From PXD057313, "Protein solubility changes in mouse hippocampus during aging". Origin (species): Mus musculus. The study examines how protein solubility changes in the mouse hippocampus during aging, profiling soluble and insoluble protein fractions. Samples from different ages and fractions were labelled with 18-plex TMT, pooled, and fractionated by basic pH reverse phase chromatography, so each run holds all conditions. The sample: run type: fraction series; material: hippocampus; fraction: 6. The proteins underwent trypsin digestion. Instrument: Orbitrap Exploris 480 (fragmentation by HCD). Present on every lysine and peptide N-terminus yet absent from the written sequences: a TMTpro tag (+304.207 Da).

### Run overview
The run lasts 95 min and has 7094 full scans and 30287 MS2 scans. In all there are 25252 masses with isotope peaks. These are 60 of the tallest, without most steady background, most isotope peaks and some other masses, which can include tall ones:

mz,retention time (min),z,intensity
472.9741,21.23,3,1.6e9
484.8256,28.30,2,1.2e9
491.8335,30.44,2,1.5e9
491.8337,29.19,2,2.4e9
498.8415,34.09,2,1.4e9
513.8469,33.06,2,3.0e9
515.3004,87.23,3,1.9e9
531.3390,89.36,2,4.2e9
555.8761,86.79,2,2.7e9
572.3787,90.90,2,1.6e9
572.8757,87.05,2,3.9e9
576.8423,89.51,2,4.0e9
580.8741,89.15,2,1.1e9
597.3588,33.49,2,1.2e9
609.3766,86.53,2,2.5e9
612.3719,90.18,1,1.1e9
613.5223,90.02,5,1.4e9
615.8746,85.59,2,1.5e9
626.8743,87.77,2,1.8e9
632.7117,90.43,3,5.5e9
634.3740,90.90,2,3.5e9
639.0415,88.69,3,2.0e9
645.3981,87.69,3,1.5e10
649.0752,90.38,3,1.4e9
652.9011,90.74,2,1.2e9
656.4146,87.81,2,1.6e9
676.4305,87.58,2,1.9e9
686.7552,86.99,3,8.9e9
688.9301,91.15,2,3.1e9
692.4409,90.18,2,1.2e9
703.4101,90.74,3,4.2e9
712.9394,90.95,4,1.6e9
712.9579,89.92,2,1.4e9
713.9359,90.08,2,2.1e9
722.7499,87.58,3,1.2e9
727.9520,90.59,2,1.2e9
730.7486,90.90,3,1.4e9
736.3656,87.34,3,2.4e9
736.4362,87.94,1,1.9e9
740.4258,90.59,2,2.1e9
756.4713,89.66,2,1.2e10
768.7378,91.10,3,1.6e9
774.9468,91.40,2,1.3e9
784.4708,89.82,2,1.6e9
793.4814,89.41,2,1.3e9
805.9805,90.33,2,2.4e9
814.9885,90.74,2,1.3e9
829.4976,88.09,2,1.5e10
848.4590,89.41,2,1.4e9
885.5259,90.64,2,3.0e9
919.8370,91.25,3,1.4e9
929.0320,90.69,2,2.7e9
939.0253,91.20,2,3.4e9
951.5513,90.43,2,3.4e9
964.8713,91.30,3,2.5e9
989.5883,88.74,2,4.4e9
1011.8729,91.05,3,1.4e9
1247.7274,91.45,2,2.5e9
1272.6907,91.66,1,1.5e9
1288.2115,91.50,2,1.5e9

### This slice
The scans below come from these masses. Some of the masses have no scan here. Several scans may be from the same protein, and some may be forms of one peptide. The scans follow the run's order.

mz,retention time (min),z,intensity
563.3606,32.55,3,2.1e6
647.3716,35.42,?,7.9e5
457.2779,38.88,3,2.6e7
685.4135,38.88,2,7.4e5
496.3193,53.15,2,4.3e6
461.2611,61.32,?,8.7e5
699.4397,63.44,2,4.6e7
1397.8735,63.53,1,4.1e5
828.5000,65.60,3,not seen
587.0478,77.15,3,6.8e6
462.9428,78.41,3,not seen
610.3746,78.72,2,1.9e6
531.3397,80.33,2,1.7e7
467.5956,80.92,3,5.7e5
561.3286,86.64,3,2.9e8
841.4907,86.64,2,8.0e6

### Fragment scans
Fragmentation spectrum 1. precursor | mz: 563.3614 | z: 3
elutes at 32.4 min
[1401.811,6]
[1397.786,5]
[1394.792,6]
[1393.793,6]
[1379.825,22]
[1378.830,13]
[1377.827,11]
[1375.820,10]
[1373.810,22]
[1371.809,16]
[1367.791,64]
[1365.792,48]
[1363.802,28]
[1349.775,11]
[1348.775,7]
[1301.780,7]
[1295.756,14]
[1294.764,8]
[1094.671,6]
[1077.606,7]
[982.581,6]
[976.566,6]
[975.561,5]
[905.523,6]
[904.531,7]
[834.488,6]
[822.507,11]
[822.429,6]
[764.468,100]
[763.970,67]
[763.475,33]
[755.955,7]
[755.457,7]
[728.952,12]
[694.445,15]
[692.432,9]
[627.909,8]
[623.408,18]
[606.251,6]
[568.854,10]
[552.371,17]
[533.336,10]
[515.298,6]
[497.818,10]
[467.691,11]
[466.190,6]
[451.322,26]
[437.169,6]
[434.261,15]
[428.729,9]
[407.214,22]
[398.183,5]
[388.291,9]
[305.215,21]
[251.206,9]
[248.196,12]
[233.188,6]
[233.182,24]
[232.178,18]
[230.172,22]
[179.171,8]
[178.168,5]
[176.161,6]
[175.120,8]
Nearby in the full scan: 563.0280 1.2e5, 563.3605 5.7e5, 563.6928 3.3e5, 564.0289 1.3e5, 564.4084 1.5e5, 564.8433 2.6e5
Hits:
* EKQAATK	90%
Protein: Myosin-11 (Myh11, Q69ZX3)
Annotation: {"y1": 451.322, "y2": 552.371, "y3": 623.408, "y4": 694.445, "y5": 822.507, "y6++": 627.909, "b1": 434.261, "b3++": 497.818, "b4++": 533.336, "b5++": 568.854, "intact tag": 305.215}

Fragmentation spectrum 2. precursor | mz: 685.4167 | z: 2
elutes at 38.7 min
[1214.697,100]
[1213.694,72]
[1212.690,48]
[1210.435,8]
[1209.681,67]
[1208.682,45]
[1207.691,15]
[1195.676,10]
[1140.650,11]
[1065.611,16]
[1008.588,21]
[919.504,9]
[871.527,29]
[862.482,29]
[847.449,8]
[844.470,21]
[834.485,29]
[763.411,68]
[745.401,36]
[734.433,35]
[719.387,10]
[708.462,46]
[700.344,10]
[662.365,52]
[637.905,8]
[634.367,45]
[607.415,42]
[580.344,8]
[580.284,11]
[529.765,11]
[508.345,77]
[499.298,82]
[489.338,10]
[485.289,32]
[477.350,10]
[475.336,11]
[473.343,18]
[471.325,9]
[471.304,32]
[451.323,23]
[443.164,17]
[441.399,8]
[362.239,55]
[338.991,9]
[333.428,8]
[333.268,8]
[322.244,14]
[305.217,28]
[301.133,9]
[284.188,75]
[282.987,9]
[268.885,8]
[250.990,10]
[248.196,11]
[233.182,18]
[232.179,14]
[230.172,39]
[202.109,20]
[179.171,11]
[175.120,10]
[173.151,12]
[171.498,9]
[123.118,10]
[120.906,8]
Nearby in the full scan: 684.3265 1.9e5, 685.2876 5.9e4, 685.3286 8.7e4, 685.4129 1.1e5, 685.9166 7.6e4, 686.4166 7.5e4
Hits:
* GHYTVGK	90%
Protein: Tubulin alpha-8 chain (Tuba8, Q9JJZ2)
Annotation: {"y1": 451.323, "y2": 508.345, "y3": 607.415, "y4": 708.462, "y5": 871.527, "y6": 1008.588, "b1": 362.239, "b2": 499.298, "b3": 662.365, "b4": 763.411, "b5": 862.482, "b6": 919.504, "b4-H2O": 745.401, "b5-H2O": 844.470, "a2": 471.304, "a3": 634.367, "a5": 834.485, "internal HY": 301.133, "intact tag": 305.217}

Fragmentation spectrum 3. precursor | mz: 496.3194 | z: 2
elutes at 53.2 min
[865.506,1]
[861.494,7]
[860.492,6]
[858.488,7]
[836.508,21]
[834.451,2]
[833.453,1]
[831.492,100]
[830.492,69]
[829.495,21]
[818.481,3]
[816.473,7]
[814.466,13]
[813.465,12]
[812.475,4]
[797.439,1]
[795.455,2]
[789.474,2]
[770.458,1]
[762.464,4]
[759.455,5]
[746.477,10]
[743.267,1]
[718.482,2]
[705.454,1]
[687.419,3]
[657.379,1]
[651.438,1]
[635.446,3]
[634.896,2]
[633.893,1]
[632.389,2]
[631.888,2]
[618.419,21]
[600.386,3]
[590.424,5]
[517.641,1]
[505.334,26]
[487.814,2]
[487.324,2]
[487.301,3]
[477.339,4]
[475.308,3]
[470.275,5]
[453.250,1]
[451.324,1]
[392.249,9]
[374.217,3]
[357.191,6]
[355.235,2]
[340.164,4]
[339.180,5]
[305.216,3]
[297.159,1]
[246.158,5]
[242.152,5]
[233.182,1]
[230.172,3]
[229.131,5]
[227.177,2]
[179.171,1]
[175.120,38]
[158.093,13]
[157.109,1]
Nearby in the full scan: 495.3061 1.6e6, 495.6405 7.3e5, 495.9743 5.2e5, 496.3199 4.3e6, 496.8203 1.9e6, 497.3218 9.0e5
Hits:
* SLIGAAR	35%
* SLLGAAR	35%
Leucine and isoleucine cannot be told apart here.
Protein: PRELI domain containing protein 3B (Prelid3b, Q9CYY7) (or a close relative), if the peptide is right
Annotation (top candidate): {"y1": 175.120, "y2": 246.158, "y4": 374.217, "y5": 487.301, "y6": 600.386, "b1": 392.249, "b2": 505.334, "b3": 618.419, "b5": 746.477, "y1-H2O": 157.109, "y1-NH3": 158.093, "y2-NH3": 229.131, "y4-NH3": 357.191, "y5-NH3": 470.275, "b2-H2O": 487.324, "a2": 477.339, "a3": 590.424, "a5": 718.482, "internal IGA": 242.152, "internal LIGA": 355.235, "intact tag": 305.216}

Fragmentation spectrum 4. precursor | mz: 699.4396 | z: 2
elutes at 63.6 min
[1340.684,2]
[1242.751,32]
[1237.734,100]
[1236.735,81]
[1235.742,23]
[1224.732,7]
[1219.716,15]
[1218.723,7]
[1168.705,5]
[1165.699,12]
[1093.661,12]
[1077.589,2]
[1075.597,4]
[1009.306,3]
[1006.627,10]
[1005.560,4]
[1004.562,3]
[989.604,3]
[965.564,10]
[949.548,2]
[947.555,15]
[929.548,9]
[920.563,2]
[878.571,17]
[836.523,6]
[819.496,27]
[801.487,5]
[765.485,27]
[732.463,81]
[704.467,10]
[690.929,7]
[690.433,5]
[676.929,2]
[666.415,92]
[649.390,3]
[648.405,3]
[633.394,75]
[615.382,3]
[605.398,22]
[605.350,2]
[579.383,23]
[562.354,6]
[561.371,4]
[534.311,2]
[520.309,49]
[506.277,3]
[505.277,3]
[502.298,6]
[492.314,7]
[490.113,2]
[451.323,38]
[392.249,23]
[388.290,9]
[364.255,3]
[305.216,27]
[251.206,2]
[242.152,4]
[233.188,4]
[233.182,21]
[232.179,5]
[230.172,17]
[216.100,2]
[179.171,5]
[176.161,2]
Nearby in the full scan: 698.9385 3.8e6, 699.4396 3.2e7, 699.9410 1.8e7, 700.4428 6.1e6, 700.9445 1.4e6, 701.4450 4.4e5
Hits:
* SQLVSQK	99%
Protein: Unconventional myosin-Va (Myo5a, Q99104)
Annotation: {"y1": 451.323, "y2": 579.383, "y3": 666.415, "y4": 765.485, "y5": 878.571, "y6": 1006.627, "b1": 392.249, "b2": 520.309, "b3": 633.394, "b4": 732.463, "b5": 819.496, "b6": 947.555, "y2-H2O": 561.371, "y2-NH3": 562.354, "y3-H2O": 648.405, "y3-NH3": 649.390, "y6-NH3": 989.604, "b2-H2O": 502.298, "b3-H2O": 615.382, "b5-H2O": 801.487, "b6-H2O": 929.548, "a1": 364.255, "a2": 492.314, "a3": 605.398, "a4": 704.467, "prec-H2O++": 690.433, "prec-NH3++": 690.929, "internal SQ": 216.100, "internal QL": 242.152, "intact tag": 305.216}

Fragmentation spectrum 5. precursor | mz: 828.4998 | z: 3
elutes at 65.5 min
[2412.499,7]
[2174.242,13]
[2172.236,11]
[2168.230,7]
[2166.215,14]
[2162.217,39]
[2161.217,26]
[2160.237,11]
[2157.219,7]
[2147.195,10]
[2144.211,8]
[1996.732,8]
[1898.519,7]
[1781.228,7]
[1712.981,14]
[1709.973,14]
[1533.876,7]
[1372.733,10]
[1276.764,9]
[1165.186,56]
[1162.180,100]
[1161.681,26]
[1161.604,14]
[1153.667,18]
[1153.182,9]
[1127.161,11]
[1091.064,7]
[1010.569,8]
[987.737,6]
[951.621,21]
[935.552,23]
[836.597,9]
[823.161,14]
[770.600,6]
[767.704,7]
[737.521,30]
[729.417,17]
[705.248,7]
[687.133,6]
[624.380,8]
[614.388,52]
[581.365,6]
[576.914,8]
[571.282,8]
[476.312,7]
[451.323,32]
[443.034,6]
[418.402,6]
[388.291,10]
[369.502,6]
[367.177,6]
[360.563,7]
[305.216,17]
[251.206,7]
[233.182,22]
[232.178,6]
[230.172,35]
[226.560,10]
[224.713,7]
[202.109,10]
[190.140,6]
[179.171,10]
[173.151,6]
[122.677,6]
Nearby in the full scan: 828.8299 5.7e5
Hits:
* KVDEQNKDYK	95%
Protein: Unconventional myosin-Va (Myo5a, Q99104)
Annotation: {"y1": 451.323, "y2": 614.388, "y3": 729.417, "y4++": 581.365, "b1": 737.521, "b2": 836.597, "b3": 951.621, "b3++": 476.312, "b8++": 935.552, "intact tag": 305.216}

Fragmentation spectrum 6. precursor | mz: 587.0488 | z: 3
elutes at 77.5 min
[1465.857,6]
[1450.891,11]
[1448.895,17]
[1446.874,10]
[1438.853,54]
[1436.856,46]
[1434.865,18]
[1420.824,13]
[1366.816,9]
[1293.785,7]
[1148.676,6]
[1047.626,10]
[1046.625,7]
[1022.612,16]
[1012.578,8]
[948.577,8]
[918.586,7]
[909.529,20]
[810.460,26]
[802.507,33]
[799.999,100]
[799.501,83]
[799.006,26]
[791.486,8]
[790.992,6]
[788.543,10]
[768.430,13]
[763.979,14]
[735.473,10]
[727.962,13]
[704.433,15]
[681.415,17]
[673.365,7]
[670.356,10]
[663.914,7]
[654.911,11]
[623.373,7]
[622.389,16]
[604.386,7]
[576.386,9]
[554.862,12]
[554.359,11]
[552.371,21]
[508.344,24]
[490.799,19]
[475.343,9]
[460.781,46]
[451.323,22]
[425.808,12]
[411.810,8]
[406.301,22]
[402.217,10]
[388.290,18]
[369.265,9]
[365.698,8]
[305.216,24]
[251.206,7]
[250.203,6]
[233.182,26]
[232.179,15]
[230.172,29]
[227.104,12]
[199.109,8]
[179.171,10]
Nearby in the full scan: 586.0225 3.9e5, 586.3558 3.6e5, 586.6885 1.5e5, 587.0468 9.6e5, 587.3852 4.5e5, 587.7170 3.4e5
Hits:
* KLVEETK	99%
Protein: Unconventional myosin-Va (Myo5a, Q99104)
Annotation: {"y1": 451.323, "y2": 552.371, "y3": 681.415, "y4": 810.460, "y5": 909.529, "y6": 1022.612, "b1++": 369.265, "b2++": 425.808, "b3++": 475.343, "b5++": 604.386, "b6++": 654.911, "intact tag": 305.216}

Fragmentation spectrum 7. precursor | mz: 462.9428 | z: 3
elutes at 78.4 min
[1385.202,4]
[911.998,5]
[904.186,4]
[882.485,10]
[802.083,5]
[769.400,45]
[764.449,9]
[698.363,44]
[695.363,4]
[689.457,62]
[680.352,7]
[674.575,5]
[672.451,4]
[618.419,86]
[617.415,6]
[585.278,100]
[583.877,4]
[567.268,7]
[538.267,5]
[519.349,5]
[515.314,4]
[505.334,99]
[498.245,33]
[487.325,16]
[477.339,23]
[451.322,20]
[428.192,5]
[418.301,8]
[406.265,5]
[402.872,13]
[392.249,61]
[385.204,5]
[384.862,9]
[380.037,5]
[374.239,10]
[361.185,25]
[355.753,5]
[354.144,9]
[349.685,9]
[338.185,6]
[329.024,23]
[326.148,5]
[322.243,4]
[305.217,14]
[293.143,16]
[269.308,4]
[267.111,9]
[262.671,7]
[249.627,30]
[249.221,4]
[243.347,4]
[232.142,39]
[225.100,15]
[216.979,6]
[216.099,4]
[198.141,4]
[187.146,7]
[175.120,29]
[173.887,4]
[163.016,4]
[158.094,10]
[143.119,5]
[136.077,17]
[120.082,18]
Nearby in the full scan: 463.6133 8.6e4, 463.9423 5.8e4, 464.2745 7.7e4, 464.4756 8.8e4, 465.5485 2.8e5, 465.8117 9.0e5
Hits:
* SILALSHEGR	99%
Protein: Prostaglandin F2 receptor negative regulator (Ptgfrn, Q9WV91)
Annotation: {"y1": 175.120, "y2": 232.142, "y3": 361.185, "y4": 498.245, "y4++": 249.627, "y5": 585.278, "y5++": 293.143, "y6": 698.363, "y6++": 349.685, "y7": 769.400, "y7++": 385.204, "y8": 882.485, "b1": 392.249, "b2": 505.334, "b3": 618.419, "b4": 689.457, "y1-NH3": 158.094, "y5-H2O": 567.268, "y6-H2O": 680.352, "b2-H2O": 487.325, "a2": 477.339, "internal SH": 225.100, "internal HE": 267.111, "internal LSH": 338.185, "internal SHE": 354.144, "intact tag": 305.217}

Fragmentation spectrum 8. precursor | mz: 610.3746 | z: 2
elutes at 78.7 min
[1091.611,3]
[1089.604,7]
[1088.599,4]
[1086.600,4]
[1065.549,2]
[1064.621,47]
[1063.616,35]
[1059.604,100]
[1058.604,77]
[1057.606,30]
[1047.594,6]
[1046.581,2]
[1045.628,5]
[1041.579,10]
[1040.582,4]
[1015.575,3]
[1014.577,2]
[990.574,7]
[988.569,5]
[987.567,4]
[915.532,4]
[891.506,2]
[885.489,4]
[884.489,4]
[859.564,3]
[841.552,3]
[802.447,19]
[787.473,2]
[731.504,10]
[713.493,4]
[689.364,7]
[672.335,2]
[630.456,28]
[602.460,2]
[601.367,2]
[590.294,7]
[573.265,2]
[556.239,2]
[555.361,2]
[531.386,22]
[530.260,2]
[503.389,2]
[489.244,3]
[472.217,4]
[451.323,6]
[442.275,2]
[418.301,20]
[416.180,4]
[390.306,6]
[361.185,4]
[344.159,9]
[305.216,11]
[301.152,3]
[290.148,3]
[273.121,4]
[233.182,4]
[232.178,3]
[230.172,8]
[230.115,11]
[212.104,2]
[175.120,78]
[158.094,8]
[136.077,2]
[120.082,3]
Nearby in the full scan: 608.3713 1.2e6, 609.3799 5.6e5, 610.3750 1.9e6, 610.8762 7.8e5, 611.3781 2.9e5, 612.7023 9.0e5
Hits:
* LLVTQADR	99%
Protein: Rho guanine nucleotide exchange factor 28 (Arhgef28, P97433)
Annotation: {"y1": 175.120, "y2": 290.148, "y3": 361.185, "y4": 489.244, "y5": 590.294, "y6": 689.364, "y7": 802.447, "b1": 418.301, "b2": 531.386, "b3": 630.456, "b4": 731.504, "b5": 859.564, "b7": 1045.628, "y1-NH3": 158.094, "y2-NH3": 273.121, "y3-NH3": 344.159, "y4-NH3": 472.217, "y5-NH3": 573.265, "y6-NH3": 672.335, "b4-H2O": 713.493, "b5-H2O": 841.552, "a1": 390.306, "a2": 503.389, "a3": 602.460, "prec-H2O++": 601.367, "internal TQA": 301.152, "internal TQAD": 416.180, "intact tag": 305.216}

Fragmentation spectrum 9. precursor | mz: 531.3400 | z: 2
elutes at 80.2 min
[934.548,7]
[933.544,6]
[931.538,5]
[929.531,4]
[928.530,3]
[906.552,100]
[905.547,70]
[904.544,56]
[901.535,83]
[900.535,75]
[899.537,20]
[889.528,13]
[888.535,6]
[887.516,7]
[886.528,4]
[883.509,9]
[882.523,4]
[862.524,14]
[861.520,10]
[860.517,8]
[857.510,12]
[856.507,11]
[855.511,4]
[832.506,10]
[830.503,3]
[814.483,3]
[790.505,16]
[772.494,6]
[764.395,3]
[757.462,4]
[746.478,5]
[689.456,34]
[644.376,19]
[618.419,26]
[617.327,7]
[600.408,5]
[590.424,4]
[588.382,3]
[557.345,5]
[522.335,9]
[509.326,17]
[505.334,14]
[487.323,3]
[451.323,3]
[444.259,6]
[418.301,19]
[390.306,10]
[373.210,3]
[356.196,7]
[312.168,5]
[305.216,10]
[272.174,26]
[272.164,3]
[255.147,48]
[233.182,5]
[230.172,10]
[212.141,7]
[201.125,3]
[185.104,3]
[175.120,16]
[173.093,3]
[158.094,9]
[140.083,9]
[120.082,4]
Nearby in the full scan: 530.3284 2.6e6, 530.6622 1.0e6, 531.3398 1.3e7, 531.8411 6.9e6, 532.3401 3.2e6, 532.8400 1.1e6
Hits:
* ISLATPR	99%
Protein: Neurobeachin (Nbea, Q9EPN1) (or a close relative)
Annotation: {"y1": 175.120, "y2": 272.174, "y4": 444.259, "y5": 557.345, "y6": 644.376, "b1": 418.301, "b2": 505.334, "b3": 618.419, "b4": 689.456, "b5": 790.505, "y1-NH3": 158.094, "y2-NH3": 255.147, "y3-NH3": 356.196, "b2-H2O": 487.323, "b3-H2O": 600.408, "b5-H2O": 772.494, "a1": 390.306, "a3": 590.424, "prec-H2O++": 522.335, "internal SLA": 272.164, "internal SLAT": 373.210, "intact tag": 305.216}

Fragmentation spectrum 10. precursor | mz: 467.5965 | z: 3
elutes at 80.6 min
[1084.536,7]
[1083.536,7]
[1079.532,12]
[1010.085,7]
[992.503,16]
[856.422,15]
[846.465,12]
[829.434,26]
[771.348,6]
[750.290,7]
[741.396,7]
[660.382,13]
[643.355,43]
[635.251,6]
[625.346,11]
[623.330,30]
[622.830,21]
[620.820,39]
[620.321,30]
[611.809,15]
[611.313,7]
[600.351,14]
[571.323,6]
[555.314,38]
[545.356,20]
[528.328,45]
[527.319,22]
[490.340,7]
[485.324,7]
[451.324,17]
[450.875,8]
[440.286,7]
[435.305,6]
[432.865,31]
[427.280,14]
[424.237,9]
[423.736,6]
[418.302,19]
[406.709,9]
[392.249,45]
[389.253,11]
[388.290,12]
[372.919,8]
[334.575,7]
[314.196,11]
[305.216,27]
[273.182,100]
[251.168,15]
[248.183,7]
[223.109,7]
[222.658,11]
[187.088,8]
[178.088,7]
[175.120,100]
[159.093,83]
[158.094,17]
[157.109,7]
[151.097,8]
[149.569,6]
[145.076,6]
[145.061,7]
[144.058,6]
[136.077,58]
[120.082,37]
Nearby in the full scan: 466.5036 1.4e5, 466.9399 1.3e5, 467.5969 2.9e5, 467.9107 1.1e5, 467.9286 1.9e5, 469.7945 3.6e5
Hits:
* SYWDTLRR	99%
Protein: Calcium uptake protein 3, mitochondrial (Micu3, Q9CTY5)
Annotation: {"y1": 175.120, "y3++": 222.658, "y4": 545.356, "y4++": 273.182, "y5": 660.382, "y6": 846.465, "y6++": 423.736, "b1": 392.249, "b2": 555.314, "b3": 741.396, "b4": 856.422, "y1-H2O": 157.109, "y1-NH3": 158.094, "y2-NH3": 314.196, "y3-NH3": 427.280, "y4-NH3": 528.328, "y5-NH3": 643.355, "y6-NH3": 829.434, "y7-NH3": 992.503, "a2": 527.319, "Imm-Y": 136.077, "Imm-W": 159.093, "intact tag": 305.216}

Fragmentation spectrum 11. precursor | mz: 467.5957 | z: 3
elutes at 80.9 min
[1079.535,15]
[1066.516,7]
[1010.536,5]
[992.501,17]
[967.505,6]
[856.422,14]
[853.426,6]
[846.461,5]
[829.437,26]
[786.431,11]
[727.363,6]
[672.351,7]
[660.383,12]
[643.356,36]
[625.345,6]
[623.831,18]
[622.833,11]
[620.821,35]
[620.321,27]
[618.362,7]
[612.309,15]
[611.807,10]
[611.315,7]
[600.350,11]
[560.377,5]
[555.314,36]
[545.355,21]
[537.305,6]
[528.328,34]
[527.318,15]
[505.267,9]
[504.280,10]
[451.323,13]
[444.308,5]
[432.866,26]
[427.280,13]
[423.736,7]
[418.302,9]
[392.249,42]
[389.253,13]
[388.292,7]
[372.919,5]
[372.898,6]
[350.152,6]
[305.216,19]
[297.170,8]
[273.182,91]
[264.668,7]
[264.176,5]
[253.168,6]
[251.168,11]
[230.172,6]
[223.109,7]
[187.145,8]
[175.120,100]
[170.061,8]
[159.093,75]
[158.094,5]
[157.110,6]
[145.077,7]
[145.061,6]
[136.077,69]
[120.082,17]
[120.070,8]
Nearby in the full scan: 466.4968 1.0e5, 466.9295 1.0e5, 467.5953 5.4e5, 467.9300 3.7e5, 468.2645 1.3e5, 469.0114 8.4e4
Same precursor as scan 10 and at about the same time. The peaks in common include scan 10's b2, b4, y1, y4, y4++, y5, y6 and y6++.
Hits:
* SYWDTLRR	99%
Protein: Calcium uptake protein 3, mitochondrial (Micu3, Q9CTY5)
Annotation: {"y1": 175.120, "y3": 444.308, "y4": 545.355, "y4++": 273.182, "y5": 660.383, "y6": 846.461, "y6++": 423.736, "y7++": 505.267, "b1": 392.249, "b2": 555.314, "b4": 856.422, "y1-H2O": 157.110, "y1-NH3": 158.094, "y3-NH3": 427.280, "y4-NH3": 528.328, "y4-H2O++": 264.176, "y4-NH3++": 264.668, "y5-NH3": 643.356, "y6-NH3": 829.437, "y7-NH3": 992.501, "b2-H2O": 537.305, "a2": 527.318, "internal YW": 350.152, "Imm-Y": 136.077, "Imm-W": 159.093, "intact tag": 305.216}

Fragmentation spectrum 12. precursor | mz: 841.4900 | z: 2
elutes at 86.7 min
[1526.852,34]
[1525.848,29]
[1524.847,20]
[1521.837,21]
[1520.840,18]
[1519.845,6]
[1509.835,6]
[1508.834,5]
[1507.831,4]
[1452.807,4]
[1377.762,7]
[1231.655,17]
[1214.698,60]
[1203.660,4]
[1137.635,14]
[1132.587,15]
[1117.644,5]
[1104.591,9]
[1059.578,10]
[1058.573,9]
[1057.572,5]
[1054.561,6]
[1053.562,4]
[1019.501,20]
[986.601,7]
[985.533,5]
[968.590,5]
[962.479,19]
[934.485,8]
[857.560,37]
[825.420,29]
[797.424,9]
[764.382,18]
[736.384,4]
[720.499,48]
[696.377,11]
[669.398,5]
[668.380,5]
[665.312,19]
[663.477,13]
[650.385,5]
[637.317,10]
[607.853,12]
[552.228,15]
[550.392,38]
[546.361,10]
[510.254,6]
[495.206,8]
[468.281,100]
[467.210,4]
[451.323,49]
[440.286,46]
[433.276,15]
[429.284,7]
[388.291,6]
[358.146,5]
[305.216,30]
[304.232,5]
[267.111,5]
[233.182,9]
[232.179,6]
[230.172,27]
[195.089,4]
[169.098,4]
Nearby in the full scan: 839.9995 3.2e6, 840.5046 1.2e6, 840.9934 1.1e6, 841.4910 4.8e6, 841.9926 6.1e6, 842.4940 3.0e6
Hits:
* YPMEHGIVK	99%
Protein: Alpha-centractin (Actr1a, P61164)
Annotation: {"y1": 451.323, "y2": 550.392, "y3": 663.477, "y4": 720.499, "y5": 857.560, "y5++": 429.284, "y6": 986.601, "y7": 1117.644, "y8": 1214.698, "y8++": 607.853, "b1": 468.281, "b3": 696.377, "b4": 825.420, "b5": 962.479, "b6": 1019.501, "b6++": 510.254, "b7": 1132.587, "b8": 1231.655, "y6-H2O": 968.590, "a1": 440.286, "a3": 668.380, "a4": 797.424, "a5": 934.485, "a7": 1104.591, "a8": 1203.660, "internal HG": 195.089, "internal EH": 267.111, "internal PME": 358.146, "internal PMEH": 495.206, "internal PMEHG": 552.228, "internal PMEHGI": 665.312, "intact tag": 305.216}

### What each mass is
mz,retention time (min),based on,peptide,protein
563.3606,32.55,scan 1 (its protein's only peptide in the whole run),EKQAATK,Myh11 (rests on one peptide)
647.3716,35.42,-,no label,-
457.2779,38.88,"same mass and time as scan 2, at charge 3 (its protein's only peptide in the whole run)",GHYTVGK,Tuba8 (rests on one peptide)
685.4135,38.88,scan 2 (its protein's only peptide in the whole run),GHYTVGK,Tuba8 (rests on one peptide)
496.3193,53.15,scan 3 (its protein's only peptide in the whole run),SLIGAAR (only a guess),"Prelid3b (or a close relative), if the peptide is right (rests on one peptide)"
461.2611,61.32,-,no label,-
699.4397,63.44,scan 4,SQLVSQK,Myo5a
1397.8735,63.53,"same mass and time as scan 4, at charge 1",SQLVSQK,Myo5a
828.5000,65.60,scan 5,KVDEQNKDYK,Myo5a
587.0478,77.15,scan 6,KLVEETK,Myo5a
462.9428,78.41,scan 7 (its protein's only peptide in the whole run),SILALSHEGR,Ptgfrn (rests on one peptide)
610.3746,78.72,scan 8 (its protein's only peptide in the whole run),LLVTQADR,Arhgef28 (rests on one peptide)
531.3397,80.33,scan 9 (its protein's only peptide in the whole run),ISLATPR,Nbea (or a close relative) (rests on one peptide)
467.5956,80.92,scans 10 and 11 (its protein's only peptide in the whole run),SYWDTLRR,Micu3 (rests on one peptide)
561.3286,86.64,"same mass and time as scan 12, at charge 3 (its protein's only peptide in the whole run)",YPMEHGIVK,Actr1a (rests on one peptide)
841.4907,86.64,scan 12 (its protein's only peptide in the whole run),YPMEHGIVK,Actr1a (rests on one peptide)

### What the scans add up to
- Scans 4, 5 and 6: 3 peptides of Unconventional myosin-Va (Myo5a, Q99104). These scans cover residues 935-944, 1059-1065 and 1271-1277 of its 1853 residues.